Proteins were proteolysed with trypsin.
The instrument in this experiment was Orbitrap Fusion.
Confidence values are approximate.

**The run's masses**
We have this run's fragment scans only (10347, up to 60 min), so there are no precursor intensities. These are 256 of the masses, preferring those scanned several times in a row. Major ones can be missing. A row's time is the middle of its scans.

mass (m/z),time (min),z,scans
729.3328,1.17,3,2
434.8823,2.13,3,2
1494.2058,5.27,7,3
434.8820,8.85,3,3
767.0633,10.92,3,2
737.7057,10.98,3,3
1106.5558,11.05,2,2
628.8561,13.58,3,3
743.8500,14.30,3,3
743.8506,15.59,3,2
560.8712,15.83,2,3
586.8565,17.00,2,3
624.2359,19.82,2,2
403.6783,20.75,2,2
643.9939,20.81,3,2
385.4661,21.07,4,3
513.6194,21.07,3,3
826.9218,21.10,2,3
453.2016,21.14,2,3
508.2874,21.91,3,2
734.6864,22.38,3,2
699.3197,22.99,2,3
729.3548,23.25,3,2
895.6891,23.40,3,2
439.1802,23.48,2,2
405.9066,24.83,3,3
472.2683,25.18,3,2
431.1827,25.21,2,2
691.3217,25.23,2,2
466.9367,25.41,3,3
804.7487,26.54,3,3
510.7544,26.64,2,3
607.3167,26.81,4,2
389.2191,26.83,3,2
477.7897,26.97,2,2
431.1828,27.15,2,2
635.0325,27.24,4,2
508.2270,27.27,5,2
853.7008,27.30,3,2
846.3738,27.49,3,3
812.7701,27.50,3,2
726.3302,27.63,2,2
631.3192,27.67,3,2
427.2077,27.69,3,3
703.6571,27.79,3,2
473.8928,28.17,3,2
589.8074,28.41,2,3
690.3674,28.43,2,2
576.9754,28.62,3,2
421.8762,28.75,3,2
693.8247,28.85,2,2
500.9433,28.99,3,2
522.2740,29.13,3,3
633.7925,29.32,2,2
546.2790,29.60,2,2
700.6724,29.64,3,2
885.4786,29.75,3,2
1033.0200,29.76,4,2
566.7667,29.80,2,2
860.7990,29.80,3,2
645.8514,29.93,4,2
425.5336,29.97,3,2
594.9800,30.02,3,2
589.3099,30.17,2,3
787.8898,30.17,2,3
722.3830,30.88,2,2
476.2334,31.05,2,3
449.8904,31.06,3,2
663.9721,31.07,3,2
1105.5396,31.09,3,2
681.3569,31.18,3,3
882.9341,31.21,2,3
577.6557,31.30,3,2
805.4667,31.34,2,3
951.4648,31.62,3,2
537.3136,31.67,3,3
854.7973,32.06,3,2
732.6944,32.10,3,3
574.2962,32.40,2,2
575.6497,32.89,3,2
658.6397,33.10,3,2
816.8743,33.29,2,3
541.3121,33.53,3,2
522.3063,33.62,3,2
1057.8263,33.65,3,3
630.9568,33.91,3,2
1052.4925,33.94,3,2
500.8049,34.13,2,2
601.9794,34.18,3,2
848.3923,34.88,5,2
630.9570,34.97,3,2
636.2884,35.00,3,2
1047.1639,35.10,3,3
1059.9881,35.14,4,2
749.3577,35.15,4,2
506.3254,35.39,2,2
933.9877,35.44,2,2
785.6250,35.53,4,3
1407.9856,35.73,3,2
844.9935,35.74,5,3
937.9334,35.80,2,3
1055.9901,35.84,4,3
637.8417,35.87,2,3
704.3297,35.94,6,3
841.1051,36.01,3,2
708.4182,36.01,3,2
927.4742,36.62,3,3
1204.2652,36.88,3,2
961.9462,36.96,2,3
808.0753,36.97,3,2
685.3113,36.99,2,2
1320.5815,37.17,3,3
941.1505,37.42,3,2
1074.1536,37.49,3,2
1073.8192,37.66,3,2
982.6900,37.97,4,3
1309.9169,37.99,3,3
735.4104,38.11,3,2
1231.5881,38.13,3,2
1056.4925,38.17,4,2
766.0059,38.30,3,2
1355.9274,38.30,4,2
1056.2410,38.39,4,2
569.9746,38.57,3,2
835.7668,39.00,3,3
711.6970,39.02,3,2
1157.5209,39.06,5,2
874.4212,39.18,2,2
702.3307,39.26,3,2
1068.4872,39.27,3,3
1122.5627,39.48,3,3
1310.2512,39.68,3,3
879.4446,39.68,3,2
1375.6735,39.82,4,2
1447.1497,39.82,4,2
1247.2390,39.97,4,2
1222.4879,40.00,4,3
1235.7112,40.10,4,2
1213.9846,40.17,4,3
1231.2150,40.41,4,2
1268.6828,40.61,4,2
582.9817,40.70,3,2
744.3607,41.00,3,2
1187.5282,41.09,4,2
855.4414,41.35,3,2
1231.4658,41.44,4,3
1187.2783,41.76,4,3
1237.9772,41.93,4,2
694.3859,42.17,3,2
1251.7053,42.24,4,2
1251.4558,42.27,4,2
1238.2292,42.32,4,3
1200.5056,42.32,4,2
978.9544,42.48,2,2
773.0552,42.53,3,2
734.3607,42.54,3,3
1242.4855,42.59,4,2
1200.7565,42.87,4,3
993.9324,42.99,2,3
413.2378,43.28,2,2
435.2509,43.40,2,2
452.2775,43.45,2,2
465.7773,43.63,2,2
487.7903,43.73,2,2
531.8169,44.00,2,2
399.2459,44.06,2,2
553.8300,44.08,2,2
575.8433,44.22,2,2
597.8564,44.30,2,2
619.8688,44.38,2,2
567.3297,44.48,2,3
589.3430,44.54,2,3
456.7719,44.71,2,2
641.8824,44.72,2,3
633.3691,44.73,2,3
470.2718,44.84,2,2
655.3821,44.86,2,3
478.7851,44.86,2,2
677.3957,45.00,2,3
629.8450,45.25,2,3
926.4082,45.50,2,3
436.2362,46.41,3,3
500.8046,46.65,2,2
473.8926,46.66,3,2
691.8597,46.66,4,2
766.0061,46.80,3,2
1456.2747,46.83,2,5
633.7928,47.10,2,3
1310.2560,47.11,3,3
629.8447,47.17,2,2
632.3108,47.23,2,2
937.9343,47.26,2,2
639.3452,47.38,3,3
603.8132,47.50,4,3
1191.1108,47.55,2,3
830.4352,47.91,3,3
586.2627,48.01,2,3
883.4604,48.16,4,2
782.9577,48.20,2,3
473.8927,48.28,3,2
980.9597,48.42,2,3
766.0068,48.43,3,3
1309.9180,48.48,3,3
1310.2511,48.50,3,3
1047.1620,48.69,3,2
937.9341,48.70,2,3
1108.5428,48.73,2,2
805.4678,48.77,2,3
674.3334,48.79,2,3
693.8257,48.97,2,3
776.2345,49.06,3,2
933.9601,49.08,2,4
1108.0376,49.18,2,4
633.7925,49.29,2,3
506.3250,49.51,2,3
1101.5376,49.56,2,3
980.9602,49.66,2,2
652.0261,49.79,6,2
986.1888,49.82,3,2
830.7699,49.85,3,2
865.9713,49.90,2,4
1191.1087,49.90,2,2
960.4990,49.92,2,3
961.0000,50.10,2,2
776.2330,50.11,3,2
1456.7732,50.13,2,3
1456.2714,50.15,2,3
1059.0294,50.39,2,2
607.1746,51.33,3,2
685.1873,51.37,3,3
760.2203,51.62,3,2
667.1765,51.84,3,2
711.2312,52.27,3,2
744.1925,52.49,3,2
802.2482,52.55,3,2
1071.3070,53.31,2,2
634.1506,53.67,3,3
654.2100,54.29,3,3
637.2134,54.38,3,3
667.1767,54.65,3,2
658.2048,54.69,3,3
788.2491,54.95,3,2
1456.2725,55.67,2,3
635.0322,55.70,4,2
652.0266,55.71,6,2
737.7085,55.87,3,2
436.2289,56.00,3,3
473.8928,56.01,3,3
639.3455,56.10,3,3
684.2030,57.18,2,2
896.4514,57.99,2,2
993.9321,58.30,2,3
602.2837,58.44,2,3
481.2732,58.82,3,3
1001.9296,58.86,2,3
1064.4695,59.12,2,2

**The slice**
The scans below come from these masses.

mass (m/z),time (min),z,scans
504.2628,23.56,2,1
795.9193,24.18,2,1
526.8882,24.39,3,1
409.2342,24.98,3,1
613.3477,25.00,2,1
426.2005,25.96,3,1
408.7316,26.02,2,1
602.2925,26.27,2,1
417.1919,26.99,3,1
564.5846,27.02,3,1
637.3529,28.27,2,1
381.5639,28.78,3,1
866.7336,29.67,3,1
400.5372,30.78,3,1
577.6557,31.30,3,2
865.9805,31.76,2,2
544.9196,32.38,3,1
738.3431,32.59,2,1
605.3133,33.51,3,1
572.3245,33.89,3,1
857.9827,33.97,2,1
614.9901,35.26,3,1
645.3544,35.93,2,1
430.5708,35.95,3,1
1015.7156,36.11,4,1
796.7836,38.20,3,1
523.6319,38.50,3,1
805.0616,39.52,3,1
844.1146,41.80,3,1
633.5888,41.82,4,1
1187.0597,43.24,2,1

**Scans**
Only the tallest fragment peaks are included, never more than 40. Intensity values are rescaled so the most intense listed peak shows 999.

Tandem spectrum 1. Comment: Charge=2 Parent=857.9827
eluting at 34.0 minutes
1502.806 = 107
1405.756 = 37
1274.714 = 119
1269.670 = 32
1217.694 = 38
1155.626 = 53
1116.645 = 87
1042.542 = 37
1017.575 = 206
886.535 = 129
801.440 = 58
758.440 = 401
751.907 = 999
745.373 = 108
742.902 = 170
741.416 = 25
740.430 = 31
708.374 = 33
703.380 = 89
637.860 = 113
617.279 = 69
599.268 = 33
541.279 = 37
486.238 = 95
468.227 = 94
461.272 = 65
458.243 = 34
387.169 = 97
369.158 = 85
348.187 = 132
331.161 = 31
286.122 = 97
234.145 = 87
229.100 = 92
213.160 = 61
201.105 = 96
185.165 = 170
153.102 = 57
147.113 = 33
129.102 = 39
Assigned peaks:
ion	m/z
y(1) +K	147.11
y(2) +S	234.15
y(3) +N	348.19
y(4) +I	461.27
y(7) +PSI	758.44
y(8) +K	886.54
y(9) +M	1017.58
y(10) +V	1116.65
y(11) +T	1217.69
y(12) +G	1274.71
y(12)(2+)	637.86
y(13) +M	1405.76
y(13)(2+)	703.38
y(14) +P	1502.81
y(14)(2+)	751.91
y(15)(2+) +V	801.44
b(2) +IV	213.16
b(14)(2+)	741.42
y(1)-H2O	129.10
y(3)-NH3	331.16
y(7)-H2O	740.43
y(14)-H2O(2+)	742.90
a(2)	185.17
int(PM-CO)	201.11
int(PM)	229.10
int(PMG)	286.12
int(PMGT)	387.17
int(PMGTV)	486.24
int(PMGTVM)	617.28
Candidate: IVPMGTVMKPSIINSK 0.99

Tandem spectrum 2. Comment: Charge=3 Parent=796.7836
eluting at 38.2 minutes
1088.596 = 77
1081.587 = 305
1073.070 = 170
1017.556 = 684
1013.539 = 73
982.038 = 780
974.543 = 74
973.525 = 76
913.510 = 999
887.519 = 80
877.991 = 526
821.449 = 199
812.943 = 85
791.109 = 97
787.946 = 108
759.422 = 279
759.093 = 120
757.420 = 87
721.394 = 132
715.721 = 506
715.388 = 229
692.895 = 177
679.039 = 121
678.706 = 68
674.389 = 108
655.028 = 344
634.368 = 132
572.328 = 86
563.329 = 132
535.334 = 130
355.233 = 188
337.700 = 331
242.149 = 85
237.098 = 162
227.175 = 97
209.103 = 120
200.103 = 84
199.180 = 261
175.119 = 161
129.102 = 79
Assigned peaks:
ion	m/z
y(1) +R	175.12
y(5)	674.39
y(5)(2+)	337.70
y(10)(2+)	572.33
y(12)(2+) +LQ	692.90
y(13)(2+) +E	757.42
y(14)(2+) +Q	821.45
y(15)(2+) +L	877.99
y(16)(2+) +A	913.51
y(17)(2+) +H	982.04
y(18)(2+) +A	1017.56
y(18)(3+)	678.71
y(19)(2+) +Q	1081.59
y(19)(3+)	721.39
b(2) +LL	227.18
b(3) +Q	355.23
b(5) +AH	563.33
b(6) +A	634.37
y(9)-NH3	1013.54
y(14)-NH3(2+)	812.94
y(19)-NH3(2+)	1073.07
a(2)	199.18
a(5)	535.33
prec-NH3(3+)	791.11
int(QA)	200.10
int(AH)	209.10
int(LQ)	242.15
y(18)(3+) iso1	679.04
Candidate: LLQAHALQELQLGALDETIRR 0.99

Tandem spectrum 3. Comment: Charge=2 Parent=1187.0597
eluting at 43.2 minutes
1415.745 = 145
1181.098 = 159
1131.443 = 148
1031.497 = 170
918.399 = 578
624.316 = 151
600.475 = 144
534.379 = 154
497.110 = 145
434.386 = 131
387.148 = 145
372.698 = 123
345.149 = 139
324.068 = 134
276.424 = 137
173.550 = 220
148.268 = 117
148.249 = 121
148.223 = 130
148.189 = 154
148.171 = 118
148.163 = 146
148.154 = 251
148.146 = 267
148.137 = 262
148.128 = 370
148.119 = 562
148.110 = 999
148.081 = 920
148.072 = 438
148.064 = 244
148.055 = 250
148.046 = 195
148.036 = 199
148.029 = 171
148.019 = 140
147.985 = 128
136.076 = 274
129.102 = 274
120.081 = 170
Assigned peaks: -
Candidate: unknown

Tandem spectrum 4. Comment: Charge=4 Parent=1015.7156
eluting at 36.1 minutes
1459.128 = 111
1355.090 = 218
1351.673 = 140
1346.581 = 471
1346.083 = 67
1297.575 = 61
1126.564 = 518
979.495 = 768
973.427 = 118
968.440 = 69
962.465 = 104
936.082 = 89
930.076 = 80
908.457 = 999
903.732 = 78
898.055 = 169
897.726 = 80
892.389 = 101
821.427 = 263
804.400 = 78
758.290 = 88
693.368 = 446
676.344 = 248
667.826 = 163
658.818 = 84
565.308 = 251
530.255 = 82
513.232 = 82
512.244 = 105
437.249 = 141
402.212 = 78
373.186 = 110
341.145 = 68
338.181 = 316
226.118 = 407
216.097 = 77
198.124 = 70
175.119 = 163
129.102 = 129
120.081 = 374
Assigned peaks:
ion	m/z
y(1) +R	175.12
y(2) +Y	338.18
y(3) +V	437.25
y(4) +Q	565.31
y(5) +Q	693.37
y(6) +Q	821.43
y(7) +S	908.46
y(8) +A	979.50
y(9) +F	1126.56
y(11) +PQ	1351.67
y(11)(2+)	676.34
b(2) +QS	216.10
b(5) +KDA	530.26
b(22)(2+)	1297.58
b(23)(2+) +D	1355.09
b(23)(3+)	903.73
b(24)(3+) +P	936.08
y(6)-NH3	804.40
y(8)-NH3	962.47
b(5)-H2O	512.24
b(5)-NH3	513.23
b(12)-H2O(2+)	667.83
b(23)-H2O(2+)	1346.08
b(23)-NH3(2+)	1346.58
b(25)-NH3(2+)	1459.13
int(PQ-CO)	198.12
int(PQ)	226.12
int(DPQ)	341.15
int(PQF)	373.19
imm. F	120.08
Candidate: QSKDAPKSFTFDYSYWSHTSTEDPQFASQQQVYR 0.90

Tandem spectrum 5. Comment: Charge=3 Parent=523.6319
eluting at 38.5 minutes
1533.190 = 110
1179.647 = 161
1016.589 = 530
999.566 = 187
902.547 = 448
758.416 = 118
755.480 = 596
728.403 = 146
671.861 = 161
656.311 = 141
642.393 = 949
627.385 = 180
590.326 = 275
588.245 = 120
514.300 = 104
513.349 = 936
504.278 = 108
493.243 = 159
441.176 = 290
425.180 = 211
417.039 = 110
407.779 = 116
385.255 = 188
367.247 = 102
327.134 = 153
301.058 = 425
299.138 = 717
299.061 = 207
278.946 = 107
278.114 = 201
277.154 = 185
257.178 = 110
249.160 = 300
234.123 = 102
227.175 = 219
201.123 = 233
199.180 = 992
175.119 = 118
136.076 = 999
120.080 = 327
Assigned peaks:
ion	m/z
y(4)	513.35
y(4)(2+)	257.18
y(5) +E	642.39
y(6) +I	755.48
y(7) +F	902.55
y(8) +N	1016.59
y(9) +Y	1179.65
y(9)(2+)	590.33
y(10)(2+) +Y	671.86
y(11)(2+) +L	728.40
b(2) +IL	227.18
y(8)-NH3	999.57
a(2)	199.18
int(LY-CO)	249.16
int(LY)	277.15
int(YN)	278.11
int(YY-CO)	299.14
int(YY)	327.13
int(PLR)	367.25
int(YNF)	425.18
int(YYN)	441.18
int(YYNF)	588.25
imm. F	120.08
imm. Y	136.08
Candidate: ILYYNFIEPLRK 0.99

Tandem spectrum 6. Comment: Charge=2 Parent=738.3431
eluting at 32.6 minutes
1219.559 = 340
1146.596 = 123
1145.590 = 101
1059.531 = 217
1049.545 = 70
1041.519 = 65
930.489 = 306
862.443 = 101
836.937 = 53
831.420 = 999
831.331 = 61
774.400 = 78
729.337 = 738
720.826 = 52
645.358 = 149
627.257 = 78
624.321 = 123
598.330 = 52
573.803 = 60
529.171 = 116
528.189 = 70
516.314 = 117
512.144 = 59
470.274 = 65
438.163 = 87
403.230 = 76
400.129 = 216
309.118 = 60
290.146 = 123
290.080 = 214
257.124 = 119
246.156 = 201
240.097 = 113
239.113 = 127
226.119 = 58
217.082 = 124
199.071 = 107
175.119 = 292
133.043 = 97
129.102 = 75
Assigned peaks:
ion	m/z
y(1) +R	175.12
y(2) +D	290.15
y(3) +I	403.23
y(4) +L	516.31
y(5) +E	645.36
y(6) +E	774.40
y(7) +G	831.42
y(8) +V	930.49
y(9) +E	1059.53
y(10) +C(cam)	1219.56
b(2) +QQ	257.12
b(7)	831.33
y(9)-H2O	1041.52
b(2)-H2O	239.11
b(2)-NH3	240.10
b(3)-NH3	400.13
b(4)-H2O	528.19
b(4)-NH3	529.17
b(5)-H2O	627.26
prec-H2O(2+)	729.34
int(C(cam)E)	290.08
imm. C(cam)	133.04
Candidate: QQC(cam)EVGEELIDR 0.99

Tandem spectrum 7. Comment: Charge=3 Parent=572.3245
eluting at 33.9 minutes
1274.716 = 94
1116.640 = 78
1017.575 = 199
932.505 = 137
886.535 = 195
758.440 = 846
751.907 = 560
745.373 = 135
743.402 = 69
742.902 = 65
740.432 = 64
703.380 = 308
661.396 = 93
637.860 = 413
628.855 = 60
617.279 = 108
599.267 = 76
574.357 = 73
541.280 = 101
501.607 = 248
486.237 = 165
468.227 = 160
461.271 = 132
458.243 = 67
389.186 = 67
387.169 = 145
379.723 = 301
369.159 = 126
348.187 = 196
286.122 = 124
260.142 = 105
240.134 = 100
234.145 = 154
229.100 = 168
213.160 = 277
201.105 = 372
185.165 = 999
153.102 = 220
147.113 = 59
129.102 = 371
Same neutral mass as scan 1, at another charge and at about the same time. The peaks in common include that scan's y(7), y(8), y(9), y(10), y(12), y(12)(2+), y(13)(2+) and y(14)(2+).
Assigned peaks:
ion	m/z
y(1) +K	147.11
y(2) +S	234.15
y(3) +N	348.19
y(4) +I	461.27
y(5) +I	574.36
y(7) +PS	758.44
y(7)(2+)	379.72
y(8) +K	886.54
y(9) +M	1017.58
y(10) +V	1116.64
y(12) +GT	1274.72
y(12)(2+)	637.86
y(13)(2+) +M	703.38
y(14)(2+) +P	751.91
y(14)(3+)	501.61
b(2) +IV	213.16
y(1)-H2O	129.10
y(7)-H2O	740.43
y(12)-H2O(2+)	628.86
y(14)-H2O(2+)	742.90
a(2)	185.17
int(PM-CO)	201.11
int(PM)	229.10
int(MK)	260.14
int(PMG)	286.12
int(PMGT)	387.17
int(MGTV)	389.19
int(PMGTV)	486.24
int(PMGTVM)	617.28
y(14)-H2O(2+) iso1	743.40
Candidate: IVPMGTVMKPSIINSK 0.99

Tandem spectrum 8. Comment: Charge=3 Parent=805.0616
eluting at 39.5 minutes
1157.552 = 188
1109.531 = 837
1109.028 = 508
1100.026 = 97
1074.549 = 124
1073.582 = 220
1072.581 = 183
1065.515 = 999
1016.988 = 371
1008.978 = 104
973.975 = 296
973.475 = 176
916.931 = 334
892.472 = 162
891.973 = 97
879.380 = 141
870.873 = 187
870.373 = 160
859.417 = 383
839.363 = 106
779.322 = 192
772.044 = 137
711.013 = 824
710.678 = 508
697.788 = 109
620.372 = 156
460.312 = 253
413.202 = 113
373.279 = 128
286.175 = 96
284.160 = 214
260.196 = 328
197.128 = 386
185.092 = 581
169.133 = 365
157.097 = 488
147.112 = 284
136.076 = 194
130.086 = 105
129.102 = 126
Assigned peaks:
ion	m/z
y(1) +K	147.11
y(2) +L	260.20
y(3) +L	373.28
y(4) +S	460.31
y(14)(2+)	859.42
y(15)(2+) +D	916.93
y(16)(2+) +L	973.48
y(17)(2+) +S	1016.99
y(18)(2+) +P	1065.52
y(18)(3+)	710.68
y(19)(2+) +S	1109.03
y(20)(2+) +P	1157.55
y(20)(3+)	772.04
b(2) +VP	197.13
b(3) +S	284.16
b(15)(2+)	839.36
y(1)-H2O	129.10
y(1)-NH3	130.09
y(19)-H2O(2+)	1100.03
a(2)	169.13
int(PS-CO)	157.10
int(PS)	185.09
int(PSLD)	413.20
imm. Y	136.08
y(18)(3+) iso1	711.01
y(16)(2+) iso1	973.98
y(19)(2+) iso1	1109.53
Candidate: VPSPSLDSYSRDDEEYISLLK 0.99

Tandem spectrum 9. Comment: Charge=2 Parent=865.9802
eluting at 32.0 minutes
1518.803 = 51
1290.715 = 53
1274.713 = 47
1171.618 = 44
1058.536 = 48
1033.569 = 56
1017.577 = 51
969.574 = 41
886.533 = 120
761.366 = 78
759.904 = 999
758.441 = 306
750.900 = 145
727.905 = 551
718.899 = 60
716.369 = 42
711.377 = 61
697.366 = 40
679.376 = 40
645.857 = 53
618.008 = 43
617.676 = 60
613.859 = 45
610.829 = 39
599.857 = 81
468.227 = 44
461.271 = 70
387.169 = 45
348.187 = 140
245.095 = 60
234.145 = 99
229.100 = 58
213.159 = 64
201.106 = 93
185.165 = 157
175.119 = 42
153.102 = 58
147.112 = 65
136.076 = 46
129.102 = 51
Against scan 7, the neutral mass is about 15.99 Da heavier. Recurring here: that scan's b(2), y(1), y(2), y(3), y(4), y(7) and y(8). Moved by the same mass, divided by the ion's charge: that scan's y(9) to 1033.57, y(12) to 1290.72, y(12)(2+) to 645.86, y(13)(2+) to 711.38, y(14)(2+) to 759.90.
Assigned peaks:
ion	m/z
y(1) +K	147.11
y(2) +S	234.15
y(3) +N	348.19
y(4) +I	461.27
y(7) +PSI	758.44
y(8) +K	886.53
y(9) +M(ox)	1033.57
y(12) +GTV	1290.72
y(12)(2+)	645.86
y(13)(2+) +M	711.38
y(14) +P	1518.80
y(14)(2+)	759.90
b(2) +IV	213.16
y(1)-H2O	129.10
y(9)-CH4SO	969.57
y(12)-CH4SO(2+)	613.86
y(13)-CH4SO(2+)	679.38
y(14)-CH4SO(2+)	727.91
y(14)-H2O(2+)	750.90
a(2)	185.17
int(PM-CO)	201.11
int(PM)	229.10
int(PMGT)	387.17
Candidate: IVPMGTVM(ox)KPSIINSK 0.80; else IVPM(ox)GTVMKPSIINSK 0.15

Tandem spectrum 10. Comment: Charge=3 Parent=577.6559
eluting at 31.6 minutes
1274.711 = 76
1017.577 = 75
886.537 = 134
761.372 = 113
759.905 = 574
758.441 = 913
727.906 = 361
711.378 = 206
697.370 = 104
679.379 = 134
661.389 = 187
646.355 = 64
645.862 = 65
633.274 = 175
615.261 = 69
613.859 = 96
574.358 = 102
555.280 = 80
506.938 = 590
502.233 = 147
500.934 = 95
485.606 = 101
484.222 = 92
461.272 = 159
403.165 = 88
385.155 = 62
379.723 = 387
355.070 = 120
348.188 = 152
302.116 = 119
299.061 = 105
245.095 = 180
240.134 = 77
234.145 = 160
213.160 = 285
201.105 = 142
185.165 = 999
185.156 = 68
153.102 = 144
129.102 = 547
Compared with scan 7, the neutral mass is about 15.99 Da heavier. Shared peaks include scan 7's y(3), y(4), y(5), y(7), y(7)(2+), y(8), y(9) and y(12). Shifted by that mass, divided by the ion's charge: that scan's y(13)(2+) to 711.38, y(14)(2+) to 759.91, y(14)(3+) to 506.94.
Assigned peaks:
ion	m/z
y(2) +SK	234.15
y(3) +N	348.19
y(4) +I	461.27
y(5) +I	574.36
y(6) +S	661.39
y(7) +P	758.44
y(7)(2+)	379.72
y(8) +K	886.54
y(9) +M	1017.58
y(12) +GTV	1274.71
y(13)(2+) +M(ox)	711.38
y(14)(2+) +P	759.91
y(14)(3+)	506.94
b(2) +IV	213.16
y(1)-H2O	129.10
y(13)-CH4SO(2+)	679.38
y(14)-CH4SO(2+)	727.91
a(2)	185.17
int(PM(ox))	245.10
int(PM(ox)G)	302.12
int(PM(ox)GT)	403.17
int(PM(ox)GTV)	502.23
int(PM(ox)GTVM)	633.27
Candidate: IVPM(ox)GTVMKPSIINSK 0.90; else IVPMGTVM(ox)KPSIINSK 0.05

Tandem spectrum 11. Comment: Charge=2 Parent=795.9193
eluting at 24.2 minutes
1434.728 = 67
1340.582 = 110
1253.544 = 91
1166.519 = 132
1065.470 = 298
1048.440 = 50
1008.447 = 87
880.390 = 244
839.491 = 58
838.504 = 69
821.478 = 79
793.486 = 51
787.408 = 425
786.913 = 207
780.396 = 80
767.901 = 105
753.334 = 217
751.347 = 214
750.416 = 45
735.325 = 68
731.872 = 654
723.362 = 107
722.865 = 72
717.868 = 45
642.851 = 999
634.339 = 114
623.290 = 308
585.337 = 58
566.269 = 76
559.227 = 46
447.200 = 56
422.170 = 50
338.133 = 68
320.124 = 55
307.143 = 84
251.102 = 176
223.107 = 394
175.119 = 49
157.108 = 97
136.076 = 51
Assigned peaks:
ion	m/z
y(2) +C(cam)K	307.14
y(3) +D	422.17
y(4) +H	559.23
y(6) +PP	753.33
y(12)	1434.73
y(12)(2+)	717.87
b(7)	838.50
b(10)(2+) +PPH	585.34
b(11)(2+) +D	642.85
b(12)(2+) +C(cam)	722.87
y(6)-H2O	735.33
b(7)-NH3	821.48
b(11)-NH3(2+)	634.34
prec-H2O(2+)	786.91
prec-NH3(2+)	787.41
int(PPHD)	447.20
b(12)(2+) iso1	723.36
Candidate: RPPAR(me)FVPPHDC(cam)K 0.80

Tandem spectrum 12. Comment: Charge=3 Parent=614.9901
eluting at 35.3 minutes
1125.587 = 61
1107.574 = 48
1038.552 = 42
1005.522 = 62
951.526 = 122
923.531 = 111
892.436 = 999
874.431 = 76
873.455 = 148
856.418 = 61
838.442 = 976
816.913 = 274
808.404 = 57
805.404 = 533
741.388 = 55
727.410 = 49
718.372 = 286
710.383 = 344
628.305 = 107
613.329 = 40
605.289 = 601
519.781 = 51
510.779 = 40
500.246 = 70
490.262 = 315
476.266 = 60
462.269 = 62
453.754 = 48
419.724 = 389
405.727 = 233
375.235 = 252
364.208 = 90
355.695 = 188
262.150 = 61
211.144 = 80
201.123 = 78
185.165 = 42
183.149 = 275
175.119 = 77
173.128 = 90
Assigned peaks:
ion	m/z
y(1) +R	175.12
y(2) +S	262.15
y(3) +I	375.24
y(4) +D	490.26
y(5) +D	605.29
y(6) +L	718.37
y(7) +S	805.40
y(8) +S	892.44
y(9) +I	1005.52
y(14)(2+)	816.91
y(15)(2+) +I	873.46
b(2) +PI	211.14
b(6)	710.38
b(6)(2+)	355.70
b(7) +Q	838.44
b(7)(2+)	419.72
b(8) +I	951.53
b(8)(2+)	476.27
b(9) +S	1038.55
b(9)(2+)	519.78
b(10) +S	1125.59
y(8)-H2O	874.43
y(14)-NH3(2+)	808.40
b(9)-H2O(2+)	510.78
b(10)-H2O	1107.57
a(2)	183.15
a(8)	923.53
int(IS-CO)	173.13
int(IS)	201.12
int(LRDD)	500.25
Candidate: PILRDDQISSLDDISR 0.99

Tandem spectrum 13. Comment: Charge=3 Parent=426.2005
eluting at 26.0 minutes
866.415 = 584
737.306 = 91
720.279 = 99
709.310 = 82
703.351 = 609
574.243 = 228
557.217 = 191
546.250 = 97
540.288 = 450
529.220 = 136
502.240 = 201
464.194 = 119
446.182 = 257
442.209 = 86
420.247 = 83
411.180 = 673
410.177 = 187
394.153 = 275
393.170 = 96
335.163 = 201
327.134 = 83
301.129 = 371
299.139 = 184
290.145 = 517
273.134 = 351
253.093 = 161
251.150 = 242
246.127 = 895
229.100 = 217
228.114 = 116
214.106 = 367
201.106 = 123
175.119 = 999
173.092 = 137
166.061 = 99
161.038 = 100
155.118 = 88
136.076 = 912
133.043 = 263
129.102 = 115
Assigned peaks:
ion	m/z
y(1) +R	175.12
y(2) +D	290.15
y(3)(2+) +H	214.11
y(4) +I	540.29
y(5) +Y	703.35
y(6) +Y	866.42
y(7)(2+) +H	502.24
y(7)(3+)	335.16
b(3) +C(cam)LH	411.18
b(4) +Y	574.24
b(5) +Y	737.31
y(3)-NH3	410.18
b(3)-H2O	393.17
a(1)	133.04
a(2)	246.13
a(4)	546.25
a(5)	709.31
int(LH)	251.15
int(HD)	253.09
int(HY-CO)	273.13
int(YY-CO)	299.14
int(HY)	301.13
int(YY)	327.13
int(HYY)	464.19
imm. Y	136.08
Candidate: C(cam)LHYYIHDR 0.99

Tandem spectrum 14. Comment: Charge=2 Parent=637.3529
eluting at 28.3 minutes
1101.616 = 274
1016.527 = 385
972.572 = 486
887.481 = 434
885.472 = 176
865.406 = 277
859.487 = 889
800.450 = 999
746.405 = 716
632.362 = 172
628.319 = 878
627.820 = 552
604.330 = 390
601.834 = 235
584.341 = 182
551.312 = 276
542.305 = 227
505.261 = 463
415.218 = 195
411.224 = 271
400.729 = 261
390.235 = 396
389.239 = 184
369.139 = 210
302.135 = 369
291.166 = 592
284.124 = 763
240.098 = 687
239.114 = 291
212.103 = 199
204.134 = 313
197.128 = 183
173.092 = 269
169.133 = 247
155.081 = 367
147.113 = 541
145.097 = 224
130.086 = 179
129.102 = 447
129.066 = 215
Assigned peaks:
ion	m/z
y(1) +K	147.11
y(3) +LE	389.24
y(5) +KD	632.36
y(6) +N	746.41
y(7) +L	859.49
y(8) +L	972.57
y(9) +E	1101.62
y(9)(2+)	551.31
y(10)(2+) +T	601.83
b(2) +AT	173.09
b(3) +E	302.14
b(4) +L	415.22
b(8)	885.47
y(1)-H2O	129.10
y(1)-NH3	130.09
y(9)-H2O(2+)	542.31
b(2)-H2O	155.08
b(3)-H2O	284.12
a(2)	145.10
Candidate: ATELLNKDLEK 0.99

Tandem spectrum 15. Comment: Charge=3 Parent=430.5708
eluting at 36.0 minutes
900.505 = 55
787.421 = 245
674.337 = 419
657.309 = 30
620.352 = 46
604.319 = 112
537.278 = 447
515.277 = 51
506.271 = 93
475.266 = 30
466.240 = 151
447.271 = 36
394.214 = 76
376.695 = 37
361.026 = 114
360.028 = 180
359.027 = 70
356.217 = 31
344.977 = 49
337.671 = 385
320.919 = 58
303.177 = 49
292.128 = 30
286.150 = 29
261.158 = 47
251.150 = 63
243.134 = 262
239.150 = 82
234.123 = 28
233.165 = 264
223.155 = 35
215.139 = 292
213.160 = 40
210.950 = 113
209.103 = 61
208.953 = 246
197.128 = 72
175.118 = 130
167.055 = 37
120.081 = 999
Assigned peaks:
ion	m/z
y(1) +R	175.12
y(2) +Q	303.18
y(3) +Y	466.24
y(4) +A	537.28
y(5) +H	674.34
y(5)(2+)	337.67
y(6) +L	787.42
y(6)(2+)	394.21
y(7) +I	900.51
y(8)(2+) +E	515.28
b(2) +FL	261.16
y(2)-NH3	286.15
y(5)-NH3	657.31
y(8)-H2O(2+)	506.27
a(2)	233.17
int(HA)	209.10
int(LE-CO)	215.14
int(LH-CO)	223.16
int(LE)	243.13
int(LH)	251.15
int(YQ)	292.13
int(LEI)	356.22
imm. F	120.08
Candidate: FLEILHAYQR 0.99

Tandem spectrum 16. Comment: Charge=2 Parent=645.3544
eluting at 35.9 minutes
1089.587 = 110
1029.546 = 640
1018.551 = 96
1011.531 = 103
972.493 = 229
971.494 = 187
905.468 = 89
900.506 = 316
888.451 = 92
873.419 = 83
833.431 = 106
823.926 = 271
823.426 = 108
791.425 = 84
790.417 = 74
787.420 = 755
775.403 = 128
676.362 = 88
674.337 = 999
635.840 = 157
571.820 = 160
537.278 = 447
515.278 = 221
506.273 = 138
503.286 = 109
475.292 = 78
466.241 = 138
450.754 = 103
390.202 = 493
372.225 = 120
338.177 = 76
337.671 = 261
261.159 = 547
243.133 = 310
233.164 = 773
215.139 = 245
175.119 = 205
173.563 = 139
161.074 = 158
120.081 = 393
The same neutral mass as scan 15, in a different charge state and at about the same time. Recurring here: scan 15's y(1), y(3), y(4), y(5), y(5)(2+), y(6), y(7) and y(8)(2+).
Assigned peaks:
ion	m/z
y(1) +R	175.12
y(3) +YQ	466.24
y(4) +A	537.28
y(5) +H	674.34
y(5)(2+)	337.67
y(6) +L	787.42
y(7) +I	900.51
y(7)(2+)	450.75
y(8) +E	1029.55
y(8)(2+)	515.28
y(9)(2+) +L	571.82
b(2) +FL	261.16
b(3) +E	390.20
b(4) +I	503.29
y(8)-H2O	1011.53
y(8)-H2O(2+)	506.27
a(2)	233.16
a(4)	475.29
int(LE-CO)	215.14
int(LE)	243.13
imm. F	120.08
Candidate: FLEILHAYQR 0.99

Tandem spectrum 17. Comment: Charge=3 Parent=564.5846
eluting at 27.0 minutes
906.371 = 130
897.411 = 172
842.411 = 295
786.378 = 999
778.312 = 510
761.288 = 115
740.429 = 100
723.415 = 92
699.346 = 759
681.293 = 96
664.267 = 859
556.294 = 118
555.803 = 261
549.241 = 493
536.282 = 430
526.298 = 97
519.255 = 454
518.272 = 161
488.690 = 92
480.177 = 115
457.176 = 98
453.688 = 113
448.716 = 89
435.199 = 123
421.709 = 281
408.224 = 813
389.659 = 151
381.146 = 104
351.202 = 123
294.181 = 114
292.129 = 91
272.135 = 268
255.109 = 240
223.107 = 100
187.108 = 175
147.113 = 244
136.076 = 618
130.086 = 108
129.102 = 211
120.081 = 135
Assigned peaks:
ion	m/z
y(1) +K	147.11
y(2) +F	294.18
y(3) +G	351.20
y(4) +G	408.22
y(5) +Q	536.28
y(6) +Y	699.35
y(7) +S	786.38
b(2) +DR	272.14
b(3) +Y	435.20
b(4) +N	549.24
b(5) +D	664.27
b(6) +N	778.31
b(6)(2+)	389.66
b(7) +Q	906.37
b(7)(2+)	453.69
y(1)-H2O	129.10
y(1)-NH3	130.09
y(5)-NH3	519.26
y(8)-NH3	897.41
y(8)-H2O(2+)	448.72
b(2)-NH3	255.11
b(6)-NH3	761.29
b(6)-NH3(2+)	381.15
b(8)-NH3(2+)	488.69
int(YQ)	292.13
imm. F	120.08
imm. Y	136.08
Candidate: DRYNDNQSYQGGFK 0.99

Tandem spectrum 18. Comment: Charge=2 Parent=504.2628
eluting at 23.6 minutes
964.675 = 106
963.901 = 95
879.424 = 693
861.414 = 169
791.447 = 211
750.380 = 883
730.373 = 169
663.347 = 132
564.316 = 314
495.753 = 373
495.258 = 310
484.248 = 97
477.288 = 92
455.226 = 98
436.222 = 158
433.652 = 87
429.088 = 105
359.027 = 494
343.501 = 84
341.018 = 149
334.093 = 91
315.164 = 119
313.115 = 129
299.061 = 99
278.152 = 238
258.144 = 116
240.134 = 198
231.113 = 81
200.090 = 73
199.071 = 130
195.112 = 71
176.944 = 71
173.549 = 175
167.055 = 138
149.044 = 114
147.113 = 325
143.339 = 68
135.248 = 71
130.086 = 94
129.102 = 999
Assigned peaks:
ion	m/z
y(1) +K	147.11
y(2) +M	278.15
y(4) +SA	436.22
y(7) +GGL	663.35
y(8) +S	750.38
y(9) +E	879.42
b(2) +KE	258.14
b(8)	730.37
b(9) +M	861.41
y(1)-H2O	129.10
y(1)-NH3	130.09
b(2)-H2O	240.13
prec-H2O(2+)	495.26
prec-NH3(2+)	495.75
int(SGGL)	315.16
Candidate: KESGGLSAMK 0.99

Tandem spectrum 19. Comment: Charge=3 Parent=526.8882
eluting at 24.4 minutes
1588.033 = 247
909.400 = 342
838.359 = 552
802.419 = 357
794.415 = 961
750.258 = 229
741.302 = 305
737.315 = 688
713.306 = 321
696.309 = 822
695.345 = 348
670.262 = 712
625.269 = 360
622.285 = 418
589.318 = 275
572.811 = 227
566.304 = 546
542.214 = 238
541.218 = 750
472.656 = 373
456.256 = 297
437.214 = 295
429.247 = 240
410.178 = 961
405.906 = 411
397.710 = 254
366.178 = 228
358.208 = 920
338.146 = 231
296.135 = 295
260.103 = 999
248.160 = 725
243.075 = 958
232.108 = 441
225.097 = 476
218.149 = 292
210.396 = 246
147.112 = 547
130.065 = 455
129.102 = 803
Assigned peaks:
ion	m/z
y(1) +K	147.11
y(2) +T	248.16
y(5) +C(cam)VD	622.29
y(6) +D	737.32
y(7) +T	838.36
y(8) +A	909.40
b(2) +SH	225.10
b(3) +A	296.14
b(4) +N	410.18
b(5) +M	541.22
b(6) +E	670.26
b(7) +A	741.30
y(1)-H2O	129.10
a(7)	713.31
Candidate: SHANMEATDC(cam)VDTK 0.99

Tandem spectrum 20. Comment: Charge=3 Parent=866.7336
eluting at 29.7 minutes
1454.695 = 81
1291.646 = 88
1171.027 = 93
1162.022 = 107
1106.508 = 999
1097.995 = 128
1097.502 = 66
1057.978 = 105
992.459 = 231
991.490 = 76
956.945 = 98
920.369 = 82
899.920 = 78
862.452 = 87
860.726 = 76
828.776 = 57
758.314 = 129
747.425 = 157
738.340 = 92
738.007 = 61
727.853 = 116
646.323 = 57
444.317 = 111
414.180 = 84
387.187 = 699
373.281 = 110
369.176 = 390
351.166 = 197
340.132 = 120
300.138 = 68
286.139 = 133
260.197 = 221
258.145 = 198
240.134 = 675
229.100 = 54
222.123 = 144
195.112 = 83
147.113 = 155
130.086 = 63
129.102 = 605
Assigned peaks:
ion	m/z
y(1) +K	147.11
y(2) +L	260.20
y(3) +L	373.28
y(4) +A	444.32
y(7) +SSE	747.43
y(8) +D	862.45
y(9) +E	991.49
y(12) +GKD	1291.65
y(12)(2+)	646.32
y(13) +Y	1454.70
y(13)(2+)	727.85
y(16)(2+) +TQD	899.92
y(17)(2+) +N	956.95
y(18)(2+) +A	992.46
y(19)(2+) +M	1057.98
y(20)(3+) +P	738.01
y(21)(2+) +E	1171.03
b(2) +EK	258.15
b(3) +E	387.19
y(1)-H2O	129.10
y(1)-NH3	130.09
y(20)-H2O(2+)	1097.50
y(20)-NH3(2+)	1098.00
y(21)-H2O(2+)	1162.02
b(2)-H2O	240.13
b(3)-H2O	369.18
prec-H2O(3+)	860.73
int(PM)	229.10
int(PMA)	300.14
int(PMAN)	414.18
y(20)(3+) iso1	738.34
Candidate: EKEPMANTQDYGKDEDSSEALLK 0.99

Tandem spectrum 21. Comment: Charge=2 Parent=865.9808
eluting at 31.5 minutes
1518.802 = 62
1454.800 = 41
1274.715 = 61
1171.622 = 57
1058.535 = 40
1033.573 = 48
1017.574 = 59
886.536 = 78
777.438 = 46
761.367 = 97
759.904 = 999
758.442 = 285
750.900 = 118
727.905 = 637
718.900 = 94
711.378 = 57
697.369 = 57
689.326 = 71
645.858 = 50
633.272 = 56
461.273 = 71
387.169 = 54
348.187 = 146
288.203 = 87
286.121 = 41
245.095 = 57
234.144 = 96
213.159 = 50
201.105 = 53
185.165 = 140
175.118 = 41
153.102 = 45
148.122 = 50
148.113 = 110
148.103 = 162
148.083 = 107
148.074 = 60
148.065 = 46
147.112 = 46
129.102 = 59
The same neutral mass as scan 10, at another charge and at about the same time. Recurring here: scan 10's y(3), y(4), y(7), y(8), y(9), y(12), y(13)(2+) and y(14)(2+).
Assigned peaks:
ion	m/z
y(1) +K	147.11
y(2) +S	234.14
y(3) +N	348.19
y(4) +I	461.27
y(7) +PSI	758.44
y(8) +K	886.54
y(9) +M	1017.57
y(12) +GTV	1274.72
y(13)(2+) +M(ox)	711.38
y(14) +P	1518.80
y(14)(2+)	759.90
b(2) +IV	213.16
y(1)-H2O	129.10
y(14)-CH4SO	1454.80
y(14)-CH4SO(2+)	727.91
y(14)-H2O(2+)	750.90
a(2)	185.17
int(PM(ox))	245.10
int(PM(ox)GTVM)	633.27
Candidate: IVPM(ox)GTVMKPSIINSK 0.75; else IVPMGTVM(ox)KPSIINSK 0.25

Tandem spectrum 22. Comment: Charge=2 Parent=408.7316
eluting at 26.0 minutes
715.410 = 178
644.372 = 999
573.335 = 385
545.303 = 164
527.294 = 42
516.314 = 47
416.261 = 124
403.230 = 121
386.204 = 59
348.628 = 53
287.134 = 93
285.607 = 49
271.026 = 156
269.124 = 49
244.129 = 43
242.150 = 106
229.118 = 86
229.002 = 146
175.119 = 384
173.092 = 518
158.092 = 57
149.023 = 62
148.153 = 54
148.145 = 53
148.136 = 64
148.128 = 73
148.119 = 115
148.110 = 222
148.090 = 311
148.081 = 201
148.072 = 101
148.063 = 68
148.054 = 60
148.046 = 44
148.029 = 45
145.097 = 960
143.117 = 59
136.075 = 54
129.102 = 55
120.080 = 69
Assigned peaks:
ion	m/z
y(1) +R	175.12
y(3) +VE	403.23
y(4) +L	516.31
y(5) +G	573.34
y(6) +A	644.37
y(7) +A	715.41
b(2) +TA	173.09
b(3) +A	244.13
y(1)-NH3	158.09
y(2)-NH3	287.13
y(3)-NH3	386.20
a(2)	145.10
int(VE)	229.12
int(AGL)	242.15
Candidate: TAAGLVER 0.95

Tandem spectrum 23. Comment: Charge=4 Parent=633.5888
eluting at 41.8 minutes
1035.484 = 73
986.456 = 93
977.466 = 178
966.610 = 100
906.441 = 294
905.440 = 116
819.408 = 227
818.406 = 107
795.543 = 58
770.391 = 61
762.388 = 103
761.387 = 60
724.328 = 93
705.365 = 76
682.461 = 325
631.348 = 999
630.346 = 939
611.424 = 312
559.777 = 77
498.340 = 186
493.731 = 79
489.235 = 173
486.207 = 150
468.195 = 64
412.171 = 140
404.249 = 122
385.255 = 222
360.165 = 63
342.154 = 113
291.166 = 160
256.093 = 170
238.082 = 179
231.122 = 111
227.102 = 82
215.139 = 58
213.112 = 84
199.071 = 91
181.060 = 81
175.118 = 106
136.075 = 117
Assigned peaks:
ion	m/z
y(1) +R	175.12
y(3) +PI	385.26
y(4) +L	498.34
y(5) +L	611.42
y(6) +A	682.46
y(7) +L	795.54
y(9) +GN	966.61
b(9)	986.46
b(9)(2+)	493.73
b(13)-H2O(2+)	724.33
imm. Y	136.08
Candidate: PAYHSTLTDYTQSVGNLALLPIR isolated at M+1 0.90

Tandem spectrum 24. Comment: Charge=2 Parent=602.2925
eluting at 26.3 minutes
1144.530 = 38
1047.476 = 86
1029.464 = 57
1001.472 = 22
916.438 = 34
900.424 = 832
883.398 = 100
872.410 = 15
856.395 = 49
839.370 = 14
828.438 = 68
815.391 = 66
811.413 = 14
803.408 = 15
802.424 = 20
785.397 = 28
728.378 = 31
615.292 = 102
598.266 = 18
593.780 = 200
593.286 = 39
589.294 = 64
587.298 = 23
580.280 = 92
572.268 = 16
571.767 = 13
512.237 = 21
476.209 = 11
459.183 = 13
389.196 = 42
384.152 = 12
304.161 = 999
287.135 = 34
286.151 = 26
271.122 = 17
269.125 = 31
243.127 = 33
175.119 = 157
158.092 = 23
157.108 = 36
Assigned peaks:
ion	m/z
y(1) +R	175.12
y(2) +E	304.16
y(7)	815.39
y(8) +T	916.44
y(9) +M	1047.48
b(3) +RMT	389.20
b(7)	785.40
b(8) +D	900.42
b(9) +E	1029.46
y(1)-H2O	157.11
y(1)-NH3	158.09
y(2)-H2O	286.15
y(2)-NH3	287.14
b(2)-NH3	271.12
b(8)-NH3	883.40
a(9)	1001.47
prec-H2O(2+)	593.29
prec-NH3(2+)	593.78
int(PDLAD)	512.24
Candidate: RMTPDLADER 0.99

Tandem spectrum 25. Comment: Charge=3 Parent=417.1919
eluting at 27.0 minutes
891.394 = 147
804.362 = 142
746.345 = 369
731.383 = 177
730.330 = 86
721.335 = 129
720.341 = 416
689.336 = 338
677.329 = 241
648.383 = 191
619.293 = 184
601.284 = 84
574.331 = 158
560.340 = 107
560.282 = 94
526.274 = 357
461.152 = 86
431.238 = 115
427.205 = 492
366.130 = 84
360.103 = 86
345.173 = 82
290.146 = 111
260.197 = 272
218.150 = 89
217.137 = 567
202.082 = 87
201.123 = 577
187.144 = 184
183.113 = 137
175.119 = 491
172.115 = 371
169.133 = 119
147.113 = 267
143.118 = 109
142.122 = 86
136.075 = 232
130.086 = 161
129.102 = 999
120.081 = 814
Assigned peaks:
ion	m/z
y(1) +R	175.12
y(2) +D	290.15
y(3) +H	427.21
y(4) +V	526.27
y(5) +Y	689.34
y(5)(2+)	345.17
y(6) +D	804.36
y(7) +S	891.39
a(2)	217.14
int(SDY)	366.13
imm. Y	136.08
Candidate: MLNSDYVHDR 0.99

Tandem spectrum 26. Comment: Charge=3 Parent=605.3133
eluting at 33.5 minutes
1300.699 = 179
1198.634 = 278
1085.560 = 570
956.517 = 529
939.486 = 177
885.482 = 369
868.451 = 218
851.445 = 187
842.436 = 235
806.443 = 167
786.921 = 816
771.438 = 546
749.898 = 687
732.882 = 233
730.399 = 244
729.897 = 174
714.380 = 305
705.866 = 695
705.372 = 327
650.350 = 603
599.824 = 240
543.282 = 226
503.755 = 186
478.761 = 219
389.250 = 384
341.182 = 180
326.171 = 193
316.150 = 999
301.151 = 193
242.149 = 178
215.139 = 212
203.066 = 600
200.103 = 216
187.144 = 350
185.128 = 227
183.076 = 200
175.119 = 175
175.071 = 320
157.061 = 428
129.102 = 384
Assigned peaks:
ion	m/z
y(3) +KNK	389.25
y(7)	771.44
y(8) +N	885.48
y(9) +A	956.52
y(9)(2+)	478.76
y(10) +E	1085.56
y(10)(2+)	543.28
y(11) +L	1198.63
y(11)(2+)	599.82
y(12)(2+) +T	650.35
y(13)(2+) +Q	714.38
y(14)(2+) +A	749.90
y(15)(2+) +L	806.44
b(2) +SD	203.07
b(3) +L	316.15
y(1)-H2O	129.10
y(8)-NH3	868.45
y(9)-NH3	939.49
y(13)-H2O(2+)	705.37
y(13)-NH3(2+)	705.87
a(2)	175.07
int(LA)	185.13
int(TL-CO)	187.14
int(AQ)	200.10
int(TL)	215.14
int(AQT)	301.15
int(PLD)	326.17
Candidate: SDLAQTLEANGPLDKNK 0.99

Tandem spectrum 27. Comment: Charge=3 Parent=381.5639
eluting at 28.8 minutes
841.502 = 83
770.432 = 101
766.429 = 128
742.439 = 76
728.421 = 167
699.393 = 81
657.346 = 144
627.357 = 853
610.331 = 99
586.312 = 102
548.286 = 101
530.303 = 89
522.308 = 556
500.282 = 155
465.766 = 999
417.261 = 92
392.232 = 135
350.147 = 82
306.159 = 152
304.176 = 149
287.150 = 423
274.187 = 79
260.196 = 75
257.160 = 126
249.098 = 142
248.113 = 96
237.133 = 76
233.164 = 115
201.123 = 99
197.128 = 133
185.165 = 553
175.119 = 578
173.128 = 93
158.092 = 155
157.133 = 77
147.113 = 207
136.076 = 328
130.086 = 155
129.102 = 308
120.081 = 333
Assigned peaks:
ion	m/z
y(1) +R	175.12
y(2) +V	274.19
y(5) +NAA	530.30
y(6) +P	627.36
y(7)(2+) +R	392.23
y(8)(2+) +F	465.77
y(9)(2+) +L	522.31
y(1)-NH3	158.09
y(2)-NH3	257.16
y(6)-NH3	610.33
y(7)-NH3	766.43
a(2)	185.17
int(FR)	304.18
int(LFR)	417.26
imm. F	120.08
Candidate: VLFRPNAAVR 0.99

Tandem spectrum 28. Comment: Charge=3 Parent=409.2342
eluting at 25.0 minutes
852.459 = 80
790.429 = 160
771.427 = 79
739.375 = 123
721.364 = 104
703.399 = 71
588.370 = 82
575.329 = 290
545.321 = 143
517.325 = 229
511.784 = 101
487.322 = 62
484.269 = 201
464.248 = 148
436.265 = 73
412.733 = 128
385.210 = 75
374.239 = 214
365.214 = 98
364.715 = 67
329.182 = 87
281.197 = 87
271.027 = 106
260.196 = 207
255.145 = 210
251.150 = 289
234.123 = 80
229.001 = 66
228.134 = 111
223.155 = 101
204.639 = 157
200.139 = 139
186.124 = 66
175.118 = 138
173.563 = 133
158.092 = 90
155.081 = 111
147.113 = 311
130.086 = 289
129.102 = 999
Assigned peaks:
ion	m/z
y(1) +K	147.11
y(2) +L	260.20
y(3) +N	374.24
y(4) +I	487.32
y(5) +T	588.37
y(6) +D	703.40
y(7) +S	790.43
y(8)(2+) +H	464.25
b(2) +GK	186.12
b(4) +LH	436.27
b(7) +SDT	739.38
b(8) +I	852.46
y(1)-H2O	129.10
y(1)-NH3	130.09
y(9)-H2O(2+)	511.78
b(3)-H2O	281.20
b(7)-H2O	721.36
int(TIN)	329.18
Candidate: GKLHSDTINLK 0.99

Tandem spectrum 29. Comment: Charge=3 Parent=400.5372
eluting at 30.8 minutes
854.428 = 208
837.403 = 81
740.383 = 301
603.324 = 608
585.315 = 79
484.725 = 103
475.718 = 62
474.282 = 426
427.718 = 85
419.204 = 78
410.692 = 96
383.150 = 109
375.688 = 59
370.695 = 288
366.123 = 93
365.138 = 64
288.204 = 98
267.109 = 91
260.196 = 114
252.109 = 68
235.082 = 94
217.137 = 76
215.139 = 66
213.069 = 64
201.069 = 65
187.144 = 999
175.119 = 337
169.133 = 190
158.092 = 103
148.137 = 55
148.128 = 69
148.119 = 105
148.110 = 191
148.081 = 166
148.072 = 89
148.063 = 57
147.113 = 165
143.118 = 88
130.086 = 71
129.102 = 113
Assigned peaks:
ion	m/z
y(1) +R	175.12
y(2) +I	288.20
y(3) +W	474.28
y(4) +E	603.32
y(5) +H	740.38
y(5)(2+)	370.70
y(6) +N	854.43
y(6)(2+)	427.72
b(2) +TL	215.14
y(1)-NH3	158.09
y(4)-H2O	585.32
y(6)-NH3	837.40
y(6)-NH3(2+)	419.20
y(7)-NH3(2+)	484.73
a(2)	187.14
int(NH)	252.11
int(HE)	267.11
int(MNH)	383.15
Candidate: TLMNHEWIR 0.99

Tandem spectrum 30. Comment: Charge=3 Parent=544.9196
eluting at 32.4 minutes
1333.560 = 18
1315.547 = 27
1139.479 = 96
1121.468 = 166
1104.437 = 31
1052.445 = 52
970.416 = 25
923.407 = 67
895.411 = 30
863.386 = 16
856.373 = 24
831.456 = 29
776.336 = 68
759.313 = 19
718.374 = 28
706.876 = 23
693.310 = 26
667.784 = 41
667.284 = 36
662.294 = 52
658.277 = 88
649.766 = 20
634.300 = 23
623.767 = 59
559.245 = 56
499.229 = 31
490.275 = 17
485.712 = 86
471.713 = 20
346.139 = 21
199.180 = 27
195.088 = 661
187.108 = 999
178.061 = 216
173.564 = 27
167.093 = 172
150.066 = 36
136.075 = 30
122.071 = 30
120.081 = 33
Assigned peaks:
ion	m/z
y(2) +PA	187.11
b(2) +GH	195.09
b(6)	693.31
b(7) +Y	856.37
b(8) +N	970.42
b(8)(2+)	485.71
b(9)(2+) +F	559.25
b(10)(2+) +E	623.77
b(11) +S	1333.56
b(11)(2+)	667.28
y(8)-NH3	923.41
b(11)-H2O	1315.55
b(11)-H2O(2+)	658.28
a(2)	167.09
int(HPYT)	499.23
int(PYTHY)	662.29
int(PYTHYN)	776.34
imm. F	120.08
imm. Y	136.08
b(11)(2+) iso1	667.78
Candidate: GHPYTHYNFESLPA 0.99

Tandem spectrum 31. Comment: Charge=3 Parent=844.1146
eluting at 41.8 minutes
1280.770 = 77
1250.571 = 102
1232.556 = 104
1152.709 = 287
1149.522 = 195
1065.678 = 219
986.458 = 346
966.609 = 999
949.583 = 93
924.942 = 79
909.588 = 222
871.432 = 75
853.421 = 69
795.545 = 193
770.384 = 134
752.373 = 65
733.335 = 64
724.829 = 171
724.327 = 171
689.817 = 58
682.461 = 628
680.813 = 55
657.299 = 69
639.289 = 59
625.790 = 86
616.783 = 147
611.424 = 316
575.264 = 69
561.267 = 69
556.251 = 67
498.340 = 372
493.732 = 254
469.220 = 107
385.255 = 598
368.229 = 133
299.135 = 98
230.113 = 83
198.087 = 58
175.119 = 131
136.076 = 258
Assigned peaks:
ion	m/z
y(1) +R	175.12
y(3) +PI	385.26
y(4) +L	498.34
y(5) +L	611.42
y(6) +A	682.46
y(7) +L	795.55
y(8) +N	909.59
y(9) +G	966.61
y(10) +V	1065.68
y(11) +S	1152.71
y(12) +Q	1280.77
b(4)	469.22
b(5) +S	556.25
b(6) +T	657.30
b(7) +L	770.38
b(8) +T	871.43
b(9) +D	986.46
b(9)(2+)	493.73
b(10) +Y	1149.52
b(10)(2+)	575.26
b(11) +T	1250.57
b(11)(2+)	625.79
b(12)(2+) +Q	689.82
b(13)(2+) +S	733.34
b(17)(2+)	924.94
y(3)-NH3	368.23
y(9)-NH3	949.58
b(6)-H2O	639.29
b(7)-H2O	752.37
b(8)-H2O	853.42
b(11)-H2O	1232.56
b(11)-H2O(2+)	616.78
b(12)-H2O(2+)	680.81
b(13)-H2O(2+)	724.33
int(TQ)	230.11
imm. Y	136.08
b(13)-H2O(2+) iso1	724.83
Candidate: PAYHSTLTDYTQSVGNLALLPIR 0.99

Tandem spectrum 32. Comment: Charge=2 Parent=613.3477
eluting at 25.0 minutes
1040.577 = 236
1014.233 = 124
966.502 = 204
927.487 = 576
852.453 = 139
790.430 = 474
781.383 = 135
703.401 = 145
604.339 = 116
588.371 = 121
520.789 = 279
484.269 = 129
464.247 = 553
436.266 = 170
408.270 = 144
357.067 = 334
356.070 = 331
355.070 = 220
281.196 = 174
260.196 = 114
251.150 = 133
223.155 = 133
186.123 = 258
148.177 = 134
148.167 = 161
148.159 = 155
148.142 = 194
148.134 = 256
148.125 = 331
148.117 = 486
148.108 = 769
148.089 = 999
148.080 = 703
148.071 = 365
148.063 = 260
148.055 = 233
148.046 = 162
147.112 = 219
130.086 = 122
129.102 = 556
Same neutral mass as scan 28, in a different charge state and at about the same time. The peaks in common include that scan's b(4), b(8), y(1), y(2), y(5), y(6), y(7) and y(8)(2+).
Assigned peaks:
ion	m/z
y(1) +K	147.11
y(2) +L	260.20
y(5) +TIN	588.37
y(6) +D	703.40
y(7) +S	790.43
y(8) +H	927.49
y(8)(2+)	464.25
y(9) +L	1040.58
y(9)(2+)	520.79
b(2) +GK	186.12
b(4) +LH	436.27
b(8)	852.45
b(9) +N	966.50
y(1)-H2O	129.10
y(1)-NH3	130.09
b(3)-H2O	281.20
a(4)	408.27
prec-H2O(2+)	604.34
Candidate: GKLHSDTINLK 0.99

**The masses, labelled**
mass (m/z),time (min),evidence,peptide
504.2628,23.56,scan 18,KESGGLSAMK
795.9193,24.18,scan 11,RPPAR(me)FVPPHDC(cam)K (uncertain)
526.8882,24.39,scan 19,SHANMEATDC(cam)VDTK
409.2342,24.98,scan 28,GKLHSDTINLK
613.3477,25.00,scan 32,GKLHSDTINLK
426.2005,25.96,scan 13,C(cam)LHYYIHDR
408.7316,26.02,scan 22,TAAGLVER
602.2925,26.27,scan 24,RMTPDLADER
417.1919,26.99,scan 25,MLNSDYVHDR
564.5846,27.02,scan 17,DRYNDNQSYQGGFK
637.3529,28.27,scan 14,ATELLNKDLEK
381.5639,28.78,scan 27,VLFRPNAAVR
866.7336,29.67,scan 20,EKEPMANTQDYGKDEDSSEALLK
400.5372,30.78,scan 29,TLMNHEWIR
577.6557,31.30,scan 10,IVPM(ox)GTVMKPSIINSK (site uncertain)
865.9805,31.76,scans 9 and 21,IVPMGTVM(ox)KPSIINSK (site uncertain)
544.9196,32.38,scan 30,GHPYTHYNFESLPA
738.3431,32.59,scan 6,QQC(cam)EVGEELIDR
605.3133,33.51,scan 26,SDLAQTLEANGPLDKNK
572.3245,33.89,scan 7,IVPMGTVMKPSIINSK
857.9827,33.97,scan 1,IVPMGTVMKPSIINSK
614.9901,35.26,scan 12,PILRDDQISSLDDISR
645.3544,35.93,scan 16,FLEILHAYQR
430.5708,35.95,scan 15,FLEILHAYQR
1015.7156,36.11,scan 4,QSKDAPKSFTFDYSYWSHTSTEDPQFASQQQVYR
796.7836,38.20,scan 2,LLQAHALQELQLGALDETIRR
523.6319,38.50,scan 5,ILYYNFIEPLRK
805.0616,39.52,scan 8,VPSPSLDSYSRDDEEYISLLK
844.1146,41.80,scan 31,PAYHSTLTDYTQSVGNLALLPIR
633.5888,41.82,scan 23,PAYHSTLTDYTQSVGNLALLPIR isolated at M+1
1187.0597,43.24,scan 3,not assigned